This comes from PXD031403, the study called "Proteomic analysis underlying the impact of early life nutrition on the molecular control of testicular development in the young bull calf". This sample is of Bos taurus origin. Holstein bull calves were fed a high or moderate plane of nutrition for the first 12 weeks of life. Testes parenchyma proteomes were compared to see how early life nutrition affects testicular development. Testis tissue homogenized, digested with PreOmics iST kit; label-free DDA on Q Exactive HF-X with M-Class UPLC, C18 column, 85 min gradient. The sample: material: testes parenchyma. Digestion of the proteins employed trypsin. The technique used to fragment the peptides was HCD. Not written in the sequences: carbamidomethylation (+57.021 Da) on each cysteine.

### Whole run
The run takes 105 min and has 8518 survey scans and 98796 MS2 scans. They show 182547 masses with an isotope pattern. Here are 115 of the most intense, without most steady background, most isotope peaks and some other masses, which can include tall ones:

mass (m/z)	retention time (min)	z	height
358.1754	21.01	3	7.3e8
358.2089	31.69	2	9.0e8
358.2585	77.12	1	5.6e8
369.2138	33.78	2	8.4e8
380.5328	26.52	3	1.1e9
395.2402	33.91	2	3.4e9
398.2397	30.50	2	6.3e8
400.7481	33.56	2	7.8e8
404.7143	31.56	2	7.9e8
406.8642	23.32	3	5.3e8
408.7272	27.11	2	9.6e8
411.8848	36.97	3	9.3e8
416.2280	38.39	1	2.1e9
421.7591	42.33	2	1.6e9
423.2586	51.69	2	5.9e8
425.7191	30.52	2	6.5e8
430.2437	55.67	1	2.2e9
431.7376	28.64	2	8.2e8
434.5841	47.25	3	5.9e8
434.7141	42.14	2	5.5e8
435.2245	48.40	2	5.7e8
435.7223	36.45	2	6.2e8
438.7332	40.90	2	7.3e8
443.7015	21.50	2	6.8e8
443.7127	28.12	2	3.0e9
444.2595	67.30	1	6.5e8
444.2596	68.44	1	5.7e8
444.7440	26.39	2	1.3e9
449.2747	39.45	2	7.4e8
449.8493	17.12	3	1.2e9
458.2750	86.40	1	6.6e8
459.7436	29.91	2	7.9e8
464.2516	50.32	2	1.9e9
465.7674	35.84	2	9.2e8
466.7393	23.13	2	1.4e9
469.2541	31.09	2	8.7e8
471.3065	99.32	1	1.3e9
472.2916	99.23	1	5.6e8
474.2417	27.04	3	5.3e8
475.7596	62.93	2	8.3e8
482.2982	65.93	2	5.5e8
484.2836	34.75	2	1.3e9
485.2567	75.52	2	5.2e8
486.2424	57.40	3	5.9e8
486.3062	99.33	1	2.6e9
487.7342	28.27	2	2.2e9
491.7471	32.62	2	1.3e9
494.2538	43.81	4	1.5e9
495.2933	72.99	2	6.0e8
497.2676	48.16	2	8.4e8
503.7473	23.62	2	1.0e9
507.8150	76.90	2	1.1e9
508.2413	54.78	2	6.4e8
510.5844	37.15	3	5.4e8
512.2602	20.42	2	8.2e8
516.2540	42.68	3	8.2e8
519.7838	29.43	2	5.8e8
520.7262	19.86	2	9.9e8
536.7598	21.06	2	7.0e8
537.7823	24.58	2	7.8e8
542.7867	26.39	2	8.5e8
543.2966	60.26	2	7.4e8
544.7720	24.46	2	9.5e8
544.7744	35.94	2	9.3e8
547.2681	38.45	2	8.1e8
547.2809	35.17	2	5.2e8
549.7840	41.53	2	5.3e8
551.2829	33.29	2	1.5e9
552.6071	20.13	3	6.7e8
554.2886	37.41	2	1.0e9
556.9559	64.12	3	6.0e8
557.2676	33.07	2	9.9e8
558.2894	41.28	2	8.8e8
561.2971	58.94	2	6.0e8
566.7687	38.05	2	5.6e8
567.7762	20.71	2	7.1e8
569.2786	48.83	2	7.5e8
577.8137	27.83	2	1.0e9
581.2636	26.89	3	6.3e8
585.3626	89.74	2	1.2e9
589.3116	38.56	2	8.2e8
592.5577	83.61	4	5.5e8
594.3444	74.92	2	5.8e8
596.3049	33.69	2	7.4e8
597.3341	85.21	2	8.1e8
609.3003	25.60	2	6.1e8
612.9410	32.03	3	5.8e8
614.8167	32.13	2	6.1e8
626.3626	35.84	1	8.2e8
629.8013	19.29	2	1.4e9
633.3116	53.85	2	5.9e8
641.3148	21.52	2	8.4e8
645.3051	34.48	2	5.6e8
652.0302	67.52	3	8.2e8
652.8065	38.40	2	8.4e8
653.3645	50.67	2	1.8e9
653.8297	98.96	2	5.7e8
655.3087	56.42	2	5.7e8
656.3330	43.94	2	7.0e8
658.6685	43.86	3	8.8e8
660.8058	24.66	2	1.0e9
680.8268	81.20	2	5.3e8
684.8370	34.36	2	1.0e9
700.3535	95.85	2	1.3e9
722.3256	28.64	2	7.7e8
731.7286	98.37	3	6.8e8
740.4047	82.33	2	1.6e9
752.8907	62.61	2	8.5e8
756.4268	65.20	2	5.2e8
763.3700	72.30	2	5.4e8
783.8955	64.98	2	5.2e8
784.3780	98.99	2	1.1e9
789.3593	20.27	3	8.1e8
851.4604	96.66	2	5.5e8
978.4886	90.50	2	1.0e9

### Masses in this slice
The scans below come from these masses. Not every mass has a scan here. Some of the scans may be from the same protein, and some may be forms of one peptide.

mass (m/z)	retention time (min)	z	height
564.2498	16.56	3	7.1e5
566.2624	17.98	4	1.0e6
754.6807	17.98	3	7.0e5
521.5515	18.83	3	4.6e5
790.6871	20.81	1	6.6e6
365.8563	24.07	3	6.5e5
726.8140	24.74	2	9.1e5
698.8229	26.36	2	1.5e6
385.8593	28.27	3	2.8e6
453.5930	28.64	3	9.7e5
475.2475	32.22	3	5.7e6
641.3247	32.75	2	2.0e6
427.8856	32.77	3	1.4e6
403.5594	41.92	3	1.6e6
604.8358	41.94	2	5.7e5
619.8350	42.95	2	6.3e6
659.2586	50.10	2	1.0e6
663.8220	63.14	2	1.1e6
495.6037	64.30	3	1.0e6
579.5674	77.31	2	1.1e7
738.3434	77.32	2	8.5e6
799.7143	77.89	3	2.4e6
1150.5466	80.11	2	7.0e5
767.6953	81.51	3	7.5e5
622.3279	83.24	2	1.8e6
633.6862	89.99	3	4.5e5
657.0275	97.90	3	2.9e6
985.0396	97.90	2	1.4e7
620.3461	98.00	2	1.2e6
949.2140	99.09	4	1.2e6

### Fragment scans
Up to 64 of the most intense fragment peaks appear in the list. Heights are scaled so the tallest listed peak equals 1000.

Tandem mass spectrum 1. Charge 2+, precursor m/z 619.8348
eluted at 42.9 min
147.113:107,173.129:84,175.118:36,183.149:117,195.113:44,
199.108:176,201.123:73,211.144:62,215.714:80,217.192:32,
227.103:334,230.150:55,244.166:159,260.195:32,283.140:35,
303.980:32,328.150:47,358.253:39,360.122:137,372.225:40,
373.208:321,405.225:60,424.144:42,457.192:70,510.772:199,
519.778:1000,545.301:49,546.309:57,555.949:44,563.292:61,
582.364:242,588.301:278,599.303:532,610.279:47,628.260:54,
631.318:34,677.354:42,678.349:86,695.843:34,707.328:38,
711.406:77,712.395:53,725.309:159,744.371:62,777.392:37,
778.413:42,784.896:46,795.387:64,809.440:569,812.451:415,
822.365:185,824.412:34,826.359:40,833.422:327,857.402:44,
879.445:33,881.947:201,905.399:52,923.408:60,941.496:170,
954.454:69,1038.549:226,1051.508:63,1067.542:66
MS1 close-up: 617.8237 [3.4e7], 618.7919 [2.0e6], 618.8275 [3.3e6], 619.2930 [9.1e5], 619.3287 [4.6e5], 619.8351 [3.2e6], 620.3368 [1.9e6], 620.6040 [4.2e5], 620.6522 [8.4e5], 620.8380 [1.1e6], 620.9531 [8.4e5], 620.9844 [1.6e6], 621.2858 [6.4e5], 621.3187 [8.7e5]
Annotated peaks: y1 = 147.11, y2 = 244.17, y4 = 372.23, y6 = 582.36, y7 = 711.41, y8 = 812.45, y9 = 941.50, y10 = 1038.55, y10(2+) = 519.78, y11(2+) = 563.29, b2 = 201.12, y10-18(2+) = 510.77, a2 = 173.13, internal-PET = 328.15, internal-PETE = 457.19
First choice: LSPETEPLGAPK (99%)
From: Testis expressed 264 (TEX264, Q32L30)

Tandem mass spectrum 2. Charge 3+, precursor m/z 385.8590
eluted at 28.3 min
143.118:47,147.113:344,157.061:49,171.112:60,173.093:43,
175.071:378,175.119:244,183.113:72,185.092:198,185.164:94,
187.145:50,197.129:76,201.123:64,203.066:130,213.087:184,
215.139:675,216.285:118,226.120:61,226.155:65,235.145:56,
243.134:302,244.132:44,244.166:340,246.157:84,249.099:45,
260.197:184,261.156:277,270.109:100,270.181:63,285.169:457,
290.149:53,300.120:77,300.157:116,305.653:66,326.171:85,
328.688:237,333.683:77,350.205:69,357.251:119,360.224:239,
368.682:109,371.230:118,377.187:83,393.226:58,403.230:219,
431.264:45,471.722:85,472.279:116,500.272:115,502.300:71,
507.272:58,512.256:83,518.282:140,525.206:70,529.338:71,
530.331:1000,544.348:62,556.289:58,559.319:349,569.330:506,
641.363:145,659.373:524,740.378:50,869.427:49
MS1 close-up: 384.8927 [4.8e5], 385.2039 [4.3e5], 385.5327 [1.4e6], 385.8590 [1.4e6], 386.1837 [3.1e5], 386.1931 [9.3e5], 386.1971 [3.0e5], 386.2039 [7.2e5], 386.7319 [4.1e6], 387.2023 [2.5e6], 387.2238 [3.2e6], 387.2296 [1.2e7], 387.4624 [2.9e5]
Annotated peaks: y1 = 147.11, y2 = 260.20, y4 = 518.28, b5 = 525.21, y3-18 = 371.23, y4-18 = 500.27, y9-17(2+) = 512.26
First choice: DQHSGLEEIK (90%)
From: MIT domain-containing protein 1 (MITD1, E1BGA2)
Probable second peptide in the scan: DPGVLDR, charge 2, m/z 386.20; its peaks: y1 = 175.12, b2 = 213.09, b3 = 270.11, y2 = 290.15, y3 = 403.23, y4 = 502.30, y5 = 559.32

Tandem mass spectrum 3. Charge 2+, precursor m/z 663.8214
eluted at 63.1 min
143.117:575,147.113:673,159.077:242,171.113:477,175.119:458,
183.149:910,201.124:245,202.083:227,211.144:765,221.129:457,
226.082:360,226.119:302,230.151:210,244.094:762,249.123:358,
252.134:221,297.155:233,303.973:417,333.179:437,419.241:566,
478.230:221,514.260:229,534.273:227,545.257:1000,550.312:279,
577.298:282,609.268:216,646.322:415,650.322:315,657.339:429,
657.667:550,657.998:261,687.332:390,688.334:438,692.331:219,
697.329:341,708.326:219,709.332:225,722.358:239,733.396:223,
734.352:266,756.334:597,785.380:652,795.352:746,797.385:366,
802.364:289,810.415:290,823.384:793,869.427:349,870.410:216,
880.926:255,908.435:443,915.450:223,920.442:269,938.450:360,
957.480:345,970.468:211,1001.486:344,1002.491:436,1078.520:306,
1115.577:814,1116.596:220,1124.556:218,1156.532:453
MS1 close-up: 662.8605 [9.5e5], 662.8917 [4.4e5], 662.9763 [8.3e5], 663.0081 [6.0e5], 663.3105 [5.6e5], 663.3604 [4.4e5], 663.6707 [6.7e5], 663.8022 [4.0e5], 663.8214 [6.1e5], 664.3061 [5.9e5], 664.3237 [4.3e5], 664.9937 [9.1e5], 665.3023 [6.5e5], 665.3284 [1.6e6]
Annotated peaks: y1 = 175.12, y5 = 609.27, y6 = 756.33, y7 = 869.43, y8 = 970.47, y10 = 1156.53, b2 = 171.11, a2 = 143.12
First choice: AVADTLFEM(ox)ASR (90%)
From: Ribosomal RNA processing 1 (RRP1, Q148H9)
Probable second peptide in the scan: ENVPPGPEVCISYPDGEK, charge 3, m/z 662.98; its peaks: y1 = 147.11, b2 = 244.09, y3 = 333.18, y5 = 545.26, y6 = 708.33, y7 = 795.35, y8 = 908.44

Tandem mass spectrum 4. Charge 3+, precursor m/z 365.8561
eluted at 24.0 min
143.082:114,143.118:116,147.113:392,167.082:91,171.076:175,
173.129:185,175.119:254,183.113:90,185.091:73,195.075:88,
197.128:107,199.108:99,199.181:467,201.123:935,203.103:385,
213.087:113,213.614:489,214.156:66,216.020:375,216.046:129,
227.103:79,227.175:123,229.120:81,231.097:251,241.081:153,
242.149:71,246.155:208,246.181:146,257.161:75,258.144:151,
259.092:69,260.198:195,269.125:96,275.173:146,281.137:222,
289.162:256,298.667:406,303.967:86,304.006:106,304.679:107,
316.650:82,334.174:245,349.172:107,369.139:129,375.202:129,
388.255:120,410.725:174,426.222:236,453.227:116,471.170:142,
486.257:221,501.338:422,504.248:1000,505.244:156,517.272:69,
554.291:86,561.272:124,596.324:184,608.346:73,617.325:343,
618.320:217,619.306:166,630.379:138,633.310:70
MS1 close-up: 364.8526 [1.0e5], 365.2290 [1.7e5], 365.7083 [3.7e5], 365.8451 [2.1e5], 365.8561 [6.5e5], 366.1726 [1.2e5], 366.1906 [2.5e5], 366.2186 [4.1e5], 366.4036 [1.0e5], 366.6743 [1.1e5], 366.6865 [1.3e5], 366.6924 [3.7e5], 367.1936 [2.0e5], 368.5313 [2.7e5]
Annotated peaks: y1 = 175.12, y3 = 289.16, y4 = 426.22, y4(2+) = 213.61, y6 = 596.32, y6(2+) = 298.67, b2 = 259.09, y8-17(2+) = 410.73, b2-18 = 241.08, b3-18 = 369.14, a2 = 231.10
First choice: EEQIGLHGGR (98%)
From: BCL9 like (BCL9L, A0AAA9T3R5)

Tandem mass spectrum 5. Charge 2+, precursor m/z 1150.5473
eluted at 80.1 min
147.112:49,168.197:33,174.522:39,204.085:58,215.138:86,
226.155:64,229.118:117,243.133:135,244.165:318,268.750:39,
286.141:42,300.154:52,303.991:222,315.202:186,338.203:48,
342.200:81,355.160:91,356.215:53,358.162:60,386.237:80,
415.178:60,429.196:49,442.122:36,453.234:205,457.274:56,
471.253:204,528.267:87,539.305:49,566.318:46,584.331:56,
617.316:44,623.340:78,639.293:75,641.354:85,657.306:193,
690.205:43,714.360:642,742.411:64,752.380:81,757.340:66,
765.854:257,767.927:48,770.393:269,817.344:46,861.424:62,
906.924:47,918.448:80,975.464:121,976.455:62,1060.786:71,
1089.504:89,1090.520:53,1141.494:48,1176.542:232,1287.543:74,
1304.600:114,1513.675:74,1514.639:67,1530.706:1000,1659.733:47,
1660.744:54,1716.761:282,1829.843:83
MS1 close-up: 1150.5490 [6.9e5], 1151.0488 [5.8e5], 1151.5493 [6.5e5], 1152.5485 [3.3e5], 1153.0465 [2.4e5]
Annotated peaks: y1 = 147.11, y2 = 244.17, y3 = 315.20, y4 = 386.24, y5 = 457.27, y6 = 617.32, y7 = 714.36, y8 = 861.42, y9 = 918.45, y10 = 975.46, y11 = 1089.50, y12 = 1176.54, y13 = 1304.60, y15 = 1530.71, y15(2+) = 765.85, y16 = 1659.73, y17 = 1716.76, y18 = 1829.84, b2 = 243.13, b3 = 356.22, b4 = 471.25, b5 = 584.33, b6 = 641.35, b7 = 770.39, y2-18 = 226.16, y15-17 = 1513.68, y15-17(2+) = 757.34, y18-17(2+) = 906.92, b3-18 = 338.20, b4-18 = 453.23, b5-18 = 566.32, b6-18 = 623.34, b7-18 = 752.38, a2 = 215.14, internal-LD = 229.12, internal-DLG = 286.14, internal-LGE = 300.15, internal-LLD = 342.20, internal-PEQ = 355.16, internal-DLGE = 415.18, y16 isotope = 1660.74
First choice: ELLDLGEPEQSNGGFPCAAAPK (99%)
From: Endophilin-A2 (SH3GL1, Q2KJA1)

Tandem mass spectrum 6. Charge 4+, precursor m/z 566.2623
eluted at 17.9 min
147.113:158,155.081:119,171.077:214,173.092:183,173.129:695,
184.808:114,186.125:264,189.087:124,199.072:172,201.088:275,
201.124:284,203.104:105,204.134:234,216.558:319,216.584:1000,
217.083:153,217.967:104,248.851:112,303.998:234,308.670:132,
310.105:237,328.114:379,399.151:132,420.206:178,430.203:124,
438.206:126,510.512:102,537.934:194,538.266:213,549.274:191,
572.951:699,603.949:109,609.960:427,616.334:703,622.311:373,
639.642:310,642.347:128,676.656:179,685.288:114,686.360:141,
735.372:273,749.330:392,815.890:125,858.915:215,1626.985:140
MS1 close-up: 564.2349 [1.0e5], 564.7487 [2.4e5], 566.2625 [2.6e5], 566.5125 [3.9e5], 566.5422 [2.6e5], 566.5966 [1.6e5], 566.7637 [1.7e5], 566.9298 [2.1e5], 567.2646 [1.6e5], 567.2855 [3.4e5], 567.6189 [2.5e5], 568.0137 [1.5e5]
Annotated peaks: y1 = 147.11, y2 = 204.13, y4 = 420.21, y6 = 616.33, y6(2+) = 308.67, y12(2+) = 622.31, y13(2+) = 686.36, y16(2+) = 858.92, y16(3+) = 572.95, y18(3+) = 639.64, b2 = 217.08, y2-18 = 186.13, b2-18 = 199.07, b3-18 = 328.11, b4-18 = 399.15, a2 = 189.09
First choice: ESEAESEEKPESEGKPVSEGK (90%)
From: Transcription elongation factor A protein-like 4 (TCEAL4, A0AAA9TRF8)

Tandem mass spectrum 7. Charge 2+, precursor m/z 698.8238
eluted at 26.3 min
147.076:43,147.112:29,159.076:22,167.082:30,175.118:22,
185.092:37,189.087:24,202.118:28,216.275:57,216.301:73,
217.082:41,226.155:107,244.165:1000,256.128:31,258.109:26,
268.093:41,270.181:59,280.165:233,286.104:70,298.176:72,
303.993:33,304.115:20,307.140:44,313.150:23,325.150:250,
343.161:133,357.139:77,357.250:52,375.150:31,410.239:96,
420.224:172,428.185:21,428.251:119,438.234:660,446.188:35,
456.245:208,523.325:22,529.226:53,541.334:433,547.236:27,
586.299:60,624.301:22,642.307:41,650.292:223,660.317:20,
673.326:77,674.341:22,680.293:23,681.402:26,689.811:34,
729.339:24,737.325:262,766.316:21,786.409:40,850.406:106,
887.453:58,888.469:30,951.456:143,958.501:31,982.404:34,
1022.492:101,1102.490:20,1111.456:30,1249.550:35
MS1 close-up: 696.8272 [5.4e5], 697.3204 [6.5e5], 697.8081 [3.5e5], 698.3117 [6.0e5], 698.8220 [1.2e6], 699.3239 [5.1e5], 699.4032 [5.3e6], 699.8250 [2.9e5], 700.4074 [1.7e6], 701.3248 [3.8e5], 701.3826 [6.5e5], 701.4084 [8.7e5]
Annotated peaks: y1 = 175.12, y6 = 650.29, y7 = 737.33, y8 = 850.41, y9 = 951.46, y10 = 1022.49, b2 = 217.08, b3 = 304.12, b4 = 375.15, b5 = 446.19, b6 = 547.24, b7 = 660.32, y7-64 = 673.33, y8-64 = 786.41, y9-64 = 887.45, y10-64 = 958.50, b3-18 = 286.10, b4-18 = 357.14, b6-18 = 529.23, b7-18 = 642.31, b8-18 = 729.34, a2 = 189.09, precursor-18(2+) = 689.81, internal-LSP-18 = 280.17, internal-LSP = 298.18
First choice: DTSAATLSPGM(ox)SSR (99%)
From: Testis expressed 264 (TEX264, Q32L30)

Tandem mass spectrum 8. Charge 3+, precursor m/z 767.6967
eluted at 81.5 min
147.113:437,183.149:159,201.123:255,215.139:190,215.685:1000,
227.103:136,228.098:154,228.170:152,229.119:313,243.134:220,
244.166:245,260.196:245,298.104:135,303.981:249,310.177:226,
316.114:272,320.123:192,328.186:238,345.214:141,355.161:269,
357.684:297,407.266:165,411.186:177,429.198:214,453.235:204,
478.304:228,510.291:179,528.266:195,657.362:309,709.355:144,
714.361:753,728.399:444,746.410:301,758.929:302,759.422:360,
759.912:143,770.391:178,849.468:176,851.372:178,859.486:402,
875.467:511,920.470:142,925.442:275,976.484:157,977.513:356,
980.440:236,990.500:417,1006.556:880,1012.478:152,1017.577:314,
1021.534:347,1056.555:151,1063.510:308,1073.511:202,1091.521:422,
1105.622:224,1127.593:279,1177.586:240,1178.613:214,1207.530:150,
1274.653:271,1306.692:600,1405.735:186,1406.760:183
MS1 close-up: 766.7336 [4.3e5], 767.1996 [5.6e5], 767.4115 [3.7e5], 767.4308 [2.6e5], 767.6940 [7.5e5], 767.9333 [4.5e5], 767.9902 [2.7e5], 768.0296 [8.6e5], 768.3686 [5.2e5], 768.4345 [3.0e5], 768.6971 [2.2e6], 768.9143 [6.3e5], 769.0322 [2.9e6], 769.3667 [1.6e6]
Compared with scan 5, the neutral mass is about 0.99 Da heavier. Recurring here: that scan's b2, b7, y1, y2 and y7.
Annotated peaks: y1 = 147.11, y2 = 244.17, y7 = 714.36, y7(2+) = 357.68, b2 = 243.13, b7 = 770.39, b4-18 = 453.24, a2 = 215.14
First choice: ELLDLGEPEQSN(deam)GGFPCAAAPK (55%)
From: Endophilin-A2 (SH3GL1, Q2KJA1), if the peptide is right

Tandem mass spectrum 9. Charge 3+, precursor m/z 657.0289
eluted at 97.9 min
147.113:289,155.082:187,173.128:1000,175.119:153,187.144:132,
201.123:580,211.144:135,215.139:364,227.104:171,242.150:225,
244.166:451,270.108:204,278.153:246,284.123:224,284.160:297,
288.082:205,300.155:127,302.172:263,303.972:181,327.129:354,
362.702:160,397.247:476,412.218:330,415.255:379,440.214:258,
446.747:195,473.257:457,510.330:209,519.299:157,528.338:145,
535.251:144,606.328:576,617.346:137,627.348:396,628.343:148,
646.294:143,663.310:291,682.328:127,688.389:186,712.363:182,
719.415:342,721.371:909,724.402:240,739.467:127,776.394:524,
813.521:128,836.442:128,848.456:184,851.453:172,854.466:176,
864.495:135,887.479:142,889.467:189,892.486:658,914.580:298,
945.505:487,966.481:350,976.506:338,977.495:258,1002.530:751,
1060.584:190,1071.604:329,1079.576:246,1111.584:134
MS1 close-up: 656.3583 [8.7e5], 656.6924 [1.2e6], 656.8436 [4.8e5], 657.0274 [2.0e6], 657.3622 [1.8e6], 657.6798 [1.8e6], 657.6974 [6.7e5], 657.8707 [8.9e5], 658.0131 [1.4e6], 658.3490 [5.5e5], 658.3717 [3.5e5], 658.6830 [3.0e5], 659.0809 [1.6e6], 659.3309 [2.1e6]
Annotated peaks: y1 = 147.11, y2 = 278.15, y5 = 519.30, y6 = 606.33, y7 = 719.42, y8 = 848.46, y9 = 945.51, y9(2+) = 473.26, y10 = 1002.53, y15(2+) = 721.37, b2 = 201.12, b3 = 302.17, b4 = 415.26, b5 = 528.34, b9 = 854.47, y15-18(2+) = 712.36, b3-18 = 284.16, b4-18 = 397.25, b5-18 = 510.33, a2 = 173.13, internal-PG = 155.08, internal-TL-28 = 187.14, internal-IP = 211.14, internal-TL = 215.14, internal-PE = 227.10, internal-AAV = 242.15, internal-PGD = 270.11, internal-GPE = 284.12, internal-PGDG = 327.13, internal-PGDGI = 440.21
First choice: TVTLIPGDGIGPEISAAVMK (99%)
From: Isocitrate dehydrogenase [NAD] subunit alpha, mitochondrial (IDH3A, P41563)
Probable second peptide in the scan: QHFPATPLLDYALEVEK, charge 3, m/z 657.68; its peaks: y5 = 617.35, b6 = 682.33, y6 = 688.39, y7 = 851.45, y8 = 966.48

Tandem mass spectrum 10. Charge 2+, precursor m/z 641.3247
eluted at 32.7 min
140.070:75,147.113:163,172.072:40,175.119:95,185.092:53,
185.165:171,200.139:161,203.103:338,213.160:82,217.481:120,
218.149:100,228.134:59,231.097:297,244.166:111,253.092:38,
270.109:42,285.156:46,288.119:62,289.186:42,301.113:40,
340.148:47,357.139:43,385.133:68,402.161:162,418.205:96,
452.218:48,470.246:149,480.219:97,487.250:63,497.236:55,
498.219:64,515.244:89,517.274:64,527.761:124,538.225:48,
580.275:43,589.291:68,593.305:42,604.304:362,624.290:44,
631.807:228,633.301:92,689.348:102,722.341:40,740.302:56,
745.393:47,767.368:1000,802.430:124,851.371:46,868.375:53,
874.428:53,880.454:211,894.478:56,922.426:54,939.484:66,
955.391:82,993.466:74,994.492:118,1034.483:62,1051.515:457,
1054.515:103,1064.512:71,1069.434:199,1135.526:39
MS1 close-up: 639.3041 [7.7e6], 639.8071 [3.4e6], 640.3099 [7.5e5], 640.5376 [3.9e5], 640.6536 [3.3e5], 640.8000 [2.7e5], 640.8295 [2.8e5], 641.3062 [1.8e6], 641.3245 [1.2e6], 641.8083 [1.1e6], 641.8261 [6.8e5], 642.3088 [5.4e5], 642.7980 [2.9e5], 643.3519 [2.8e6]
Annotated peaks: y1 = 147.11, y2 = 218.15, y3 = 289.19, y7 = 689.35, y8 = 802.43, y9 = 939.48, y9(2+) = 470.25, y10 = 1054.52, y10(2+) = 527.76, b2 = 228.13, b4 = 480.22, b5 = 593.31, b6 = 722.34, b8 = 922.43, b9 = 993.47, b9(2+) = 497.24, b10 = 1064.51, b11 = 1135.53, a2 = 200.14, internal-AAAA = 285.16
First choice: NLDHIEEAAAAK (99%)
From: PDZ domain-containing protein 8 (PDZD8, E1BPC2)
Probable second peptide in the scan: TEGNIYSVNER, charge 2, m/z 641.31; its peaks: y1 = 175.12, b2 = 231.10, b3 = 288.12, b4 = 402.16, y3 = 418.21, b5 = 515.24, y4 = 517.27, y5 = 604.30, y6 = 767.37, y7 = 880.45, y8 = 994.49, y9 = 1051.52

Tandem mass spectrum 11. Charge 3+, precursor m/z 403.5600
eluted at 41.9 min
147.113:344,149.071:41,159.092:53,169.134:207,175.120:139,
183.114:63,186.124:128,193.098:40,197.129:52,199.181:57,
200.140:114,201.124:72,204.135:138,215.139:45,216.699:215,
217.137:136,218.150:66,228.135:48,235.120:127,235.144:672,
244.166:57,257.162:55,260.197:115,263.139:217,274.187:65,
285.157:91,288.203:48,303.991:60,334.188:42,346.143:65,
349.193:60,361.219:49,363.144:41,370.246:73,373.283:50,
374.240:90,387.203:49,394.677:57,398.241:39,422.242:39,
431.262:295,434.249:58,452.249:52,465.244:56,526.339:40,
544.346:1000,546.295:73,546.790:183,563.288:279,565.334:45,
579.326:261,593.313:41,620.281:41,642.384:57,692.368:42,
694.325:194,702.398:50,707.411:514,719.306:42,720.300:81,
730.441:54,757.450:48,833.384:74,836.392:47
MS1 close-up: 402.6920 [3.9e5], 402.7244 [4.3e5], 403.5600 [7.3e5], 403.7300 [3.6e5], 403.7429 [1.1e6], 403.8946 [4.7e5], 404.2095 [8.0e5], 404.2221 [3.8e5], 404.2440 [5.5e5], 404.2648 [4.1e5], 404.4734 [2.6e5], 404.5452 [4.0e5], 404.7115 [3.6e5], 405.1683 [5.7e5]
Annotated peaks: y1 = 147.11, y2 = 260.20, y3 = 373.28, y6 = 730.44, y7(2+) = 434.25, b2 = 228.14, b7 = 836.39, y9-18(2+) = 546.30, y9-17(2+) = 546.79, a2 = 200.14
First choice: VQNHEIDLIK (90%)
From: Phospholipid-transporting ATPase (ATP11C, A0AAA9RSX8)
Probable second peptide in the scan: VYLGGGLK, charge 2, m/z 403.74; its peaks: b2 = 263.14, y4 = 374.24, y5 = 431.26, y6 = 544.35, y7 = 707.41

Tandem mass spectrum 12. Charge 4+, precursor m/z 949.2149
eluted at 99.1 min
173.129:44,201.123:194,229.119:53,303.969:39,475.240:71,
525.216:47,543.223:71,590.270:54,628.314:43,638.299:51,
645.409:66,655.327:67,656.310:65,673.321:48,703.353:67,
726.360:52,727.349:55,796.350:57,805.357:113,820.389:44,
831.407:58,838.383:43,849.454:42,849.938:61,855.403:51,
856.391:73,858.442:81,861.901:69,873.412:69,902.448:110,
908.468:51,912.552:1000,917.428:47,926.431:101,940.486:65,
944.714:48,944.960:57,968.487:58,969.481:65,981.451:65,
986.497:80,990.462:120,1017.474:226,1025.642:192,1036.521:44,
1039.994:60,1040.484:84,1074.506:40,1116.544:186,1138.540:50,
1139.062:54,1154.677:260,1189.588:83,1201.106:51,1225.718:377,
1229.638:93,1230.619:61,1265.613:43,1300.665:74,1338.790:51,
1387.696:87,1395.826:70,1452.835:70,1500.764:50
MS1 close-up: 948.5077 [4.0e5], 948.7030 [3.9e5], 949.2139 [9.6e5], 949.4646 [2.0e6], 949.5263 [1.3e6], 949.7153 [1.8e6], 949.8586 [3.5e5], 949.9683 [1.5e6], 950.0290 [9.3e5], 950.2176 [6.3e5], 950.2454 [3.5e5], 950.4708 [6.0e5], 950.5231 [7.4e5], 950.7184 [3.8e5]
Annotated peaks: y3 = 475.24, y4 = 590.27, y5 = 703.35, y6 = 831.41, y7 = 902.45, y8 = 1017.47, y9 = 1116.54, y10 = 1229.64, y11 = 1300.67, y12 = 1387.70, y13 = 1500.76, y15(2+) = 858.44, y18(2+) = 1036.52, y21(2+) = 1201.11, y22(2+) = 1265.61, b2 = 229.12, b14(2+) = 805.36, b15(2+) = 861.90, b16(2+) = 926.43, b17(2+) = 990.46, b18(2+) = 1039.99, y15-17(2+) = 849.94, b14-18(2+) = 796.35, b16-18(2+) = 917.43, b17-18(2+) = 981.45, b19-18(2+) = 1074.51, b20-18(2+) = 1138.54, a2 = 201.12, precursor-18(4+) = 944.71, precursor-17(4+) = 944.96
First choice: EVAETSM(ox)HHLLETDIEQVSQLSALVDAQLDYHR (99%)
From: Endophilin-A2 (SH3GL1, Q2KJA1)
Probable second peptide in the scan: SIMNGGLAEIPGLSINLAK, charge 2, m/z 949.53; its peaks: b9 = 873.41, y9 = 912.55, b10 = 986.50, y10 = 1025.64, y11 = 1154.68, y12 = 1225.72, y14 = 1395.83, y15 = 1452.84

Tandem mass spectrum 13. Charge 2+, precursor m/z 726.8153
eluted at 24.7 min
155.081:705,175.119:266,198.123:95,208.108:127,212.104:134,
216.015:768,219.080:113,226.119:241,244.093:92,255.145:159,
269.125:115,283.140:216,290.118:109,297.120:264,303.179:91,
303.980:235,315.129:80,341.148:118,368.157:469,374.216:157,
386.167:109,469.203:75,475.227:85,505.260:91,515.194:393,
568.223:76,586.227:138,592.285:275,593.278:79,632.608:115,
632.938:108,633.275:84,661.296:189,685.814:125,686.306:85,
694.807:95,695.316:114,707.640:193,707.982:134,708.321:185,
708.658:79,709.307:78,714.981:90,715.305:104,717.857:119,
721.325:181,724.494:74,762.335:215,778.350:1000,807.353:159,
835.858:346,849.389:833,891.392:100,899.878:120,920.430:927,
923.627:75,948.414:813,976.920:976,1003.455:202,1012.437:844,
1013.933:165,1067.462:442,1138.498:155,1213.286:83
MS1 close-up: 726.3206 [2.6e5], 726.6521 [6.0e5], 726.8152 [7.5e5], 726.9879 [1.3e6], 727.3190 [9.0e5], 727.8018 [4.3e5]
Annotated peaks: y1 = 175.12, y2 = 303.18, y3 = 374.22, y4 = 505.26, y5 = 592.29, y6 = 721.33, y7 = 778.35, y8 = 849.39, y9 = 920.43, y10 = 1067.46, y11 = 1138.50, b3 = 244.09, b4 = 315.13, b5 = 386.17, b4-18 = 297.12, b5-18 = 368.16, b6-64 = 469.20, b6-18 = 515.19, b7-18 = 586.23, internal-AAM(ox) = 290.12
First choice: EGGAAM(ox)AAGESMAQR (99%)
From: Oligoribonuclease, mitochondrial (REXO2, A2VE52)

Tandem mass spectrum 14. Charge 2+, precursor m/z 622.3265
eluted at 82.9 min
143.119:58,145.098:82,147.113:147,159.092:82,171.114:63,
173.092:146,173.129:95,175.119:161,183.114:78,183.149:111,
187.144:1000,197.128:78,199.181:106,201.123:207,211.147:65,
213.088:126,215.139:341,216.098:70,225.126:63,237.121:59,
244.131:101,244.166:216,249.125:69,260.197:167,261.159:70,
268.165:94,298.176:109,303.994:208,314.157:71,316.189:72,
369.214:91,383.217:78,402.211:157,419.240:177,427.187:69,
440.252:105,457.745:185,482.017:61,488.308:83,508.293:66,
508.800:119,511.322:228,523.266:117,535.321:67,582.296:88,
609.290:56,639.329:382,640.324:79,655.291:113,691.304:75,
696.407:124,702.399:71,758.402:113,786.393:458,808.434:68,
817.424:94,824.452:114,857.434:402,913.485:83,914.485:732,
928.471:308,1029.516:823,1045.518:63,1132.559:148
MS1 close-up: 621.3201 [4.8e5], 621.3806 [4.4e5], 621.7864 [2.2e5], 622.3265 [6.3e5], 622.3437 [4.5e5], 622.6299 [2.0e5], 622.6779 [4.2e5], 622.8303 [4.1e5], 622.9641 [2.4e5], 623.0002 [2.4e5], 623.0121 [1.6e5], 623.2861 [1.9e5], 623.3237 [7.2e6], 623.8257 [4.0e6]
Annotated peaks: y1 = 175.12, y3 = 419.24, y4 = 582.30, y5 = 639.33, y6 = 786.39, y7 = 857.43, y8 = 928.47, y9 = 1029.52, b2 = 215.14, b3 = 316.19, y3-17 = 402.21, b2-18 = 197.13, b3-18 = 298.18, b4-18 = 369.21, b5-18 = 440.25, a2 = 187.14, internal-TA-28 = 145.10, internal-TA = 173.09, internal-TAA = 244.13
First choice: TITAAFGYPFR (99%)
From: Synaptophysin like 1 (SYPL1, A0A3S5ZPC1)
Probable second peptide in the scan: ISMPDVDLDLK, charge 2, m/z 623.32; its peaks: y1 = 147.11, b2 = 201.12, y2 = 260.20, y4 = 488.31, y6 = 702.40, y8 = 914.49, y9 = 1045.52, y10 = 1132.56

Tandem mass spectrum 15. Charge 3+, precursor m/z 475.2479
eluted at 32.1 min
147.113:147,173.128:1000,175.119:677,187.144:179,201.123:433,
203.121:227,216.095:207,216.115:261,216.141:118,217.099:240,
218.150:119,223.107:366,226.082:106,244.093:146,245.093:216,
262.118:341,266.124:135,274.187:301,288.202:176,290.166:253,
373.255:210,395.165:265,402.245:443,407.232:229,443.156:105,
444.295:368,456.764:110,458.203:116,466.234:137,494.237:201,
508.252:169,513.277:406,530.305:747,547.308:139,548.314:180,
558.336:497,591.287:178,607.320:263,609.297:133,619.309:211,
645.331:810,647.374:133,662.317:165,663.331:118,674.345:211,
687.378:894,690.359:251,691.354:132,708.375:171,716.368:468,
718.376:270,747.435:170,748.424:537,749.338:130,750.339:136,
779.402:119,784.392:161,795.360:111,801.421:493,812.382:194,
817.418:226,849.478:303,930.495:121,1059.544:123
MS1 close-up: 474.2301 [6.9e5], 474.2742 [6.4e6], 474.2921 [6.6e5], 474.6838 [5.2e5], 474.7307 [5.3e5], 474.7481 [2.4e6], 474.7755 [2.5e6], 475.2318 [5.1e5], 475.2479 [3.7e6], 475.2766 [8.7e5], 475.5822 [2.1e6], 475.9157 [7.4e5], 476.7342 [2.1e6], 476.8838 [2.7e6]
Annotated peaks: y1 = 175.12, y2 = 288.20, y3 = 402.25, y4 = 530.31, y5 = 645.33, y6 = 716.37, y7 = 817.42, y8 = 930.50, y9 = 1059.54, b5 = 494.24, b6 = 607.32, b8 = 779.40, y4-17 = 513.28, b7-18 = 690.36, internal-GAH = 266.12, internal-GAHE = 395.17
First choice: VGAHELTADQNLR (99%)
From: Ribosomal RNA processing 1 (RRP1, Q148H9)

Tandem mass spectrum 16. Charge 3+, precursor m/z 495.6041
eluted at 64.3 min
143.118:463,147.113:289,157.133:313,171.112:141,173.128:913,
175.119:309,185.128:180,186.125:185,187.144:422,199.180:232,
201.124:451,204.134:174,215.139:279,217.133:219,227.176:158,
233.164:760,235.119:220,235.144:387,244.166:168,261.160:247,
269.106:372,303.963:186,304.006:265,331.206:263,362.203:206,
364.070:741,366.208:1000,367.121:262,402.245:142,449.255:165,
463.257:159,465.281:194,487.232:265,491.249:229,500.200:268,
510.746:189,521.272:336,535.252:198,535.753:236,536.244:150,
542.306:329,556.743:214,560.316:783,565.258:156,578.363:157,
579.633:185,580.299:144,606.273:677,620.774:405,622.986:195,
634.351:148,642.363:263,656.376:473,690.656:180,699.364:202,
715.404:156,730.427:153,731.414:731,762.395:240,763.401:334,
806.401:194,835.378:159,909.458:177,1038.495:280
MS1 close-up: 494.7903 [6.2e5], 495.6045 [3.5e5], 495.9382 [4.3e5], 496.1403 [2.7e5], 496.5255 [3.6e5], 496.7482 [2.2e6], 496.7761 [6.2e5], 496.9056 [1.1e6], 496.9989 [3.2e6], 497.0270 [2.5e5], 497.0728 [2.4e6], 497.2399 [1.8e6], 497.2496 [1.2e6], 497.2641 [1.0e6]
Annotated peaks: y1 = 147.11, y2 = 204.13, y4 = 362.20, y5 = 491.25, y6 = 606.27, b2 = 215.14, b4 = 465.28, b5 = 578.36, y2-18 = 186.13, b6-18(2+) = 331.21, a2 = 187.14
First choice: TIHLLTSLDEGTGK (99%)
From: MIT domain-containing protein 1 (MITD1, E1BGA2)

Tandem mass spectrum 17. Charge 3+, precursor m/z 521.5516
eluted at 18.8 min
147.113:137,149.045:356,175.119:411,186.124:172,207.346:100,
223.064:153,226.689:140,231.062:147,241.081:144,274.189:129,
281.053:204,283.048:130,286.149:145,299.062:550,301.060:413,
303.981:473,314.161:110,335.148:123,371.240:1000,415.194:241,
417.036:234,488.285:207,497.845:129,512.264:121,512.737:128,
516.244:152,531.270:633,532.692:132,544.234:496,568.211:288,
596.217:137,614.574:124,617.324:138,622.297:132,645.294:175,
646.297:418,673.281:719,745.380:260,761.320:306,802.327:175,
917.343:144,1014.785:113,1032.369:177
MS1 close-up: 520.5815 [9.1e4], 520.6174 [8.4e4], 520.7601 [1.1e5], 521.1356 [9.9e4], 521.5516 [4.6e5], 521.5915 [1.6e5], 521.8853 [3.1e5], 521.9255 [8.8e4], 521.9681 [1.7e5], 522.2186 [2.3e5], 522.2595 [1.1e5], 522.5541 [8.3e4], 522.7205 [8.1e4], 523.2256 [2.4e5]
Annotated peaks: y1 = 175.12, y2 = 274.19, y3 = 371.24, y3(2+) = 186.12, y4 = 531.27, y5 = 646.30, y6 = 761.32, b2 = 286.15, b3 = 415.19, b4 = 544.23, b5 = 673.28, b6 = 802.33, b7 = 917.34, b8 = 1032.37, a4 = 516.24, internal-DD = 231.06
First choice: REEEEEDDCPVR (99%)
From: CCDC117 protein (CCDC117, A7Z058)

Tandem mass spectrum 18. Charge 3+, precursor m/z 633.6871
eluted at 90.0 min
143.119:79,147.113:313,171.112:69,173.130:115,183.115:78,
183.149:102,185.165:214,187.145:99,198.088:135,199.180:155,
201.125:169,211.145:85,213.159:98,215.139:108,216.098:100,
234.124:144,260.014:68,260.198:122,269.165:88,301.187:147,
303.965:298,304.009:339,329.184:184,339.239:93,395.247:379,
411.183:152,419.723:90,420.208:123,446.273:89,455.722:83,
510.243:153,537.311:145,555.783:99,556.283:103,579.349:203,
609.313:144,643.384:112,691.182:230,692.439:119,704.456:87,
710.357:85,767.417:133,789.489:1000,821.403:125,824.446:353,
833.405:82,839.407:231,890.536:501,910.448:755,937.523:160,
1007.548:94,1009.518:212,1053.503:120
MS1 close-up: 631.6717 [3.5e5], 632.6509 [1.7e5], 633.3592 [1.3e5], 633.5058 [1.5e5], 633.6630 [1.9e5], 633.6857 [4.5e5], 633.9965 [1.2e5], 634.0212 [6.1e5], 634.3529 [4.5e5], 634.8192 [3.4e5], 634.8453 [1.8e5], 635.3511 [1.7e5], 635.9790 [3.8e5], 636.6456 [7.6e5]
Annotated peaks: y1 = 147.11, y2 = 260.20, y5 = 579.35, y6 = 692.44, y7 = 789.49, y7(2+) = 395.25, y8 = 890.54, b3 = 411.18, b4 = 510.24, b5 = 609.31, b6 = 710.36, b7 = 839.41, b7(2+) = 420.21, b8 = 910.45, b8(2+) = 455.72, b9 = 1009.52, b10(2+) = 555.78, b7-18 = 821.40, internal-AV-28 = 143.12, internal-AV = 171.11, internal-VT-28 = 173.13, internal-VT-18 = 183.12, internal-PL-28 = 183.15, internal-VT = 201.13, internal-PL = 211.15, internal-PLGVYL = 643.38, b10(2+) isotope = 556.28
First choice: CLHVVTEAVTPLGVYLK (99%)
From: N-terminal kinase-like protein (SCYL1, A6QLH6)

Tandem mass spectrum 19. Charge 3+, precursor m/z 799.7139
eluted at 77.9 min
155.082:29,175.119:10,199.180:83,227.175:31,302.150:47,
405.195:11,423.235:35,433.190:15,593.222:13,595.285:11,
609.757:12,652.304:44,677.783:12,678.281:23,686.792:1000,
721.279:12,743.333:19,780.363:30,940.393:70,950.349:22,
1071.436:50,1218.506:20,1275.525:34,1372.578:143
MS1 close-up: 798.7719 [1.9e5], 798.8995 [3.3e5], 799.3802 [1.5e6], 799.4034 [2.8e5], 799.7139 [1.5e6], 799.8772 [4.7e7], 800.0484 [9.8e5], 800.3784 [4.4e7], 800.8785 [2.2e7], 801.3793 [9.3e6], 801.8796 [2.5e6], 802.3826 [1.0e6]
Annotated peaks: none made
First choice: unknown

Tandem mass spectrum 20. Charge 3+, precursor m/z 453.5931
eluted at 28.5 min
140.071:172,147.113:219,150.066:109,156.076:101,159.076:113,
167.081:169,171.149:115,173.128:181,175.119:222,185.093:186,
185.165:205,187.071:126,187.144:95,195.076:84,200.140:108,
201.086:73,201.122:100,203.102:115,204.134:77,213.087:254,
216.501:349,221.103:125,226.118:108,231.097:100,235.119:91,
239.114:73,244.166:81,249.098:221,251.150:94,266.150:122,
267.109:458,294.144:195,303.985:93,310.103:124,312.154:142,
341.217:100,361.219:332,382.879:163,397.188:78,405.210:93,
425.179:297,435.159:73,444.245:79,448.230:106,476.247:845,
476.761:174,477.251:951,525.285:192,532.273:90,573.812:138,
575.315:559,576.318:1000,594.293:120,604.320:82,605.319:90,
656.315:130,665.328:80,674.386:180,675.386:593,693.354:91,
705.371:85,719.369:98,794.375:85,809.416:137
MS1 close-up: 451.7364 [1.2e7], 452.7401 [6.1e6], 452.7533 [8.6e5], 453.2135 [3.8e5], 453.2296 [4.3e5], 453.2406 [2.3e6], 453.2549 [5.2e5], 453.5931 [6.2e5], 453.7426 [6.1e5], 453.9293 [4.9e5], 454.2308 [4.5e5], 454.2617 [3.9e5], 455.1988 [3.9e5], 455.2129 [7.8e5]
Annotated peaks: y1 = 147.11, y4 = 444.25, y9(2+) = 476.76, y10(2+) = 525.29, y11(2+) = 573.81, y11(3+) = 382.88, a2 = 185.17
First choice: VLPPPPADKPAEK (90%)
From: PDZ domain-containing protein 8 (PDZD8, E1BPC2)

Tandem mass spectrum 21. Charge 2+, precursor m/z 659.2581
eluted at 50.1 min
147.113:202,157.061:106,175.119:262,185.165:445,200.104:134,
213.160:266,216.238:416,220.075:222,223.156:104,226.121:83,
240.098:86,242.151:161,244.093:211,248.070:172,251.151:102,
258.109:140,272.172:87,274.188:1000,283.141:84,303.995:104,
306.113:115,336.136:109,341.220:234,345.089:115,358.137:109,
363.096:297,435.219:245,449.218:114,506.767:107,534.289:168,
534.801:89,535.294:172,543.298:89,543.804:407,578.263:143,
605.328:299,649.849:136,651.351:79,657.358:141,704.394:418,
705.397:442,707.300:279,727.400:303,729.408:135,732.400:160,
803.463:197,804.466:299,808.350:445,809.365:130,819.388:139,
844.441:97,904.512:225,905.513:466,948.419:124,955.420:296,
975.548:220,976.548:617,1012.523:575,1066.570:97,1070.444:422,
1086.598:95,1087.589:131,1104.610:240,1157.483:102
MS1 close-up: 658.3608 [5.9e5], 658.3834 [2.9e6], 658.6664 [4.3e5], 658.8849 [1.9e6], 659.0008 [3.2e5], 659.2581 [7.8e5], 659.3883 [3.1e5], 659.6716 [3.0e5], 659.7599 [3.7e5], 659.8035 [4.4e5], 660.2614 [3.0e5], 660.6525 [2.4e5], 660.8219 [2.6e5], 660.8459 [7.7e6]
Annotated peaks: none made
First choice: unidentified

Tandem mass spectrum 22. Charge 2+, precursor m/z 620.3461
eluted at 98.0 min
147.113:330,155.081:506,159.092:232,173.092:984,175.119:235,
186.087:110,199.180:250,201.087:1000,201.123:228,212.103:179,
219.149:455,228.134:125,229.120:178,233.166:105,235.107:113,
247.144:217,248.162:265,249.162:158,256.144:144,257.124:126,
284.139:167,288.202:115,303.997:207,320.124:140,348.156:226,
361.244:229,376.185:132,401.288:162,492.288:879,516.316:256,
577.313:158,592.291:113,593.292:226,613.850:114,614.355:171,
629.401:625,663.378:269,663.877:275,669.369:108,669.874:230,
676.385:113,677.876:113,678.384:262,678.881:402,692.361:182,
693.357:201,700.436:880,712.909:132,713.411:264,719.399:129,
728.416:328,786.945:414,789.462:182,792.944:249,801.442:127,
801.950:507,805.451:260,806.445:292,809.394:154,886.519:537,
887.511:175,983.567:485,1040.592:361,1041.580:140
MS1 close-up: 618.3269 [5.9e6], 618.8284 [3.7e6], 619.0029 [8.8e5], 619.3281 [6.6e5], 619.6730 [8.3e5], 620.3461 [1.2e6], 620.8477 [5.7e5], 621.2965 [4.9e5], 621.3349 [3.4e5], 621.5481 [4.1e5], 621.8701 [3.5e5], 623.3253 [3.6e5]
Annotated peaks: y1 = 175.12, y2 = 288.20, y3 = 401.29, y4 = 516.32, y5 = 629.40, y6 = 700.44, y7 = 886.52, y8 = 983.57, y8(2+) = 492.29, y9 = 1040.59, b4 = 257.12, b7-18 = 593.29, imm(W) = 159.09
First choice: GAAGPWALDLLR (99%)
From: Large ribosomal subunit protein uL15m (MRPL15, Q0VC21)

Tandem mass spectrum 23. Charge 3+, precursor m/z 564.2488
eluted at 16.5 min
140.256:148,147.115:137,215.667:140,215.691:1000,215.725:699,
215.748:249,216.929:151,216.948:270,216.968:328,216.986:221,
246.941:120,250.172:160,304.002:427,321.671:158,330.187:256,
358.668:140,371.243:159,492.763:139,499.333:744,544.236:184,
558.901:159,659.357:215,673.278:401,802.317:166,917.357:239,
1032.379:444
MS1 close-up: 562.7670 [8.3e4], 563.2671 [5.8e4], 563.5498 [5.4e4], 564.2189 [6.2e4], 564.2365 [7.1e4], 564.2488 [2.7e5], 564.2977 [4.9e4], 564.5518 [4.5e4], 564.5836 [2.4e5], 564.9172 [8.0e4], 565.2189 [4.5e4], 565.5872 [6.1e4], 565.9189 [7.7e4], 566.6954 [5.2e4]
Against scan 17, this peptide measures about 128.09 Da heavier. The peaks in common include scan 17's b4, b5, b6, b7 and b8. Shifted by that mass, divided by the ion's charge: scan 17's y3 to 499.33 (y4 here), y3(2+) to 250.17 (y4(2+) here), y4 to 659.36 (y5 here).
Annotated peaks: y1 = 147.12, y4 = 499.33, y4(2+) = 250.17, y5 = 659.36, y5(2+) = 330.19, b4 = 544.24, b5 = 673.28, b6 = 802.32, b7 = 917.36, b8 = 1032.38, y5-17(2+) = 321.67
First choice: REEEEEDDCPVRK (99%)
From: CCDC117 protein (CCDC117, A7Z058)

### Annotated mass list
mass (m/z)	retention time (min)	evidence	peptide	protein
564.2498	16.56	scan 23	REEEEEDDCPVRK	CCDC117
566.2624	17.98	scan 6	ESEAESEEKPESEGKPVSEGK	TCEAL4
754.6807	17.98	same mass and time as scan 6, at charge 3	ESEAESEEKPESEGKPVSEGK	TCEAL4
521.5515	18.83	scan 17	REEEEEDDCPVR	CCDC117
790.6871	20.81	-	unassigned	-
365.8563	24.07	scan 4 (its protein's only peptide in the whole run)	EEQIGLHGGR	BCL9L (rests on one peptide)
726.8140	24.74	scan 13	EGGAAM(ox)AAGESMAQR	REXO2
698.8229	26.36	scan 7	DTSAATLSPGM(ox)SSR	TEX264
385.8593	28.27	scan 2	DQHSGLEEIK	MITD1
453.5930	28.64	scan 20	VLPPPPADKPAEK	PDZD8
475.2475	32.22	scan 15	VGAHELTADQNLR	RRP1
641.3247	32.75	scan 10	NLDHIEEAAAAK	PDZD8
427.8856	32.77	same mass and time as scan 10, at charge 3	NLDHIEEAAAAK	PDZD8
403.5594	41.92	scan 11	VQNHEIDLIK	ATP11C
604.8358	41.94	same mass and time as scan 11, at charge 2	VQNHEIDLIK	ATP11C
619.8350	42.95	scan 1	LSPETEPLGAPK	TEX264
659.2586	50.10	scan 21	unassigned	-
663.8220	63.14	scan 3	AVADTLFEM(ox)ASR	RRP1
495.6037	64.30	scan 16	TIHLLTSLDEGTGK	MITD1
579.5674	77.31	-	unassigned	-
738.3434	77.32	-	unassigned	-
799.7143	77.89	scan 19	unassigned	-
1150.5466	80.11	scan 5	ELLDLGEPEQSNGGFPCAAAPK	SH3GL1
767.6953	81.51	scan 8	ELLDLGEPEQSN(deam)GGFPCAAAPK (uncertain)	SH3GL1, if the peptide is right
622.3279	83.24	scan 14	TITAAFGYPFR	SYPL1
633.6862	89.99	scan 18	CLHVVTEAVTPLGVYLK	SCYL1
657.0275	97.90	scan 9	TVTLIPGDGIGPEISAAVMK	IDH3A
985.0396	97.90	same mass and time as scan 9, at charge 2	TVTLIPGDGIGPEISAAVMK	IDH3A
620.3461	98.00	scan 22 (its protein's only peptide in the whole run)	GAAGPWALDLLR	MRPL15 (rests on one peptide)
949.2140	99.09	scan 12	EVAETSM(ox)HHLLETDIEQVSQLSALVDAQLDYHR	SH3GL1

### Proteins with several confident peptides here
- Scans 1 and 7: 2 peptides of Testis expressed 264 (TEX264, Q32L30). These scans cover residues 237-250 and 289-300 of its 313 residues.
- Scans 2 and 16: 2 peptides of MIT domain-containing protein 1 (MITD1, E1BGA2). These scans cover residues 150-173 of its 248 residues.
- Scans 3 and 15: 2 peptides of Ribosomal RNA processing 1 (RRP1, Q148H9). These scans cover residues 180-192 and 298-309 of its 446 residues.
- Scans 5 and 12: 2 peptides of Endophilin-A2 (SH3GL1, Q2KJA1). These scans cover residues 195-227 and 261-282 of its 368 residues. Scan 8 may belong here too.
- Scans 10 and 20: 2 peptides of PDZ domain-containing protein 8 (PDZD8, E1BPC2). These scans cover residues 623-635 and 639-650 of its 1154 residues.
- Scans 17 and 23: 2 peptides of CCDC117 protein (CCDC117, A7Z058). These scans cover residues 72-84 of its 278 residues.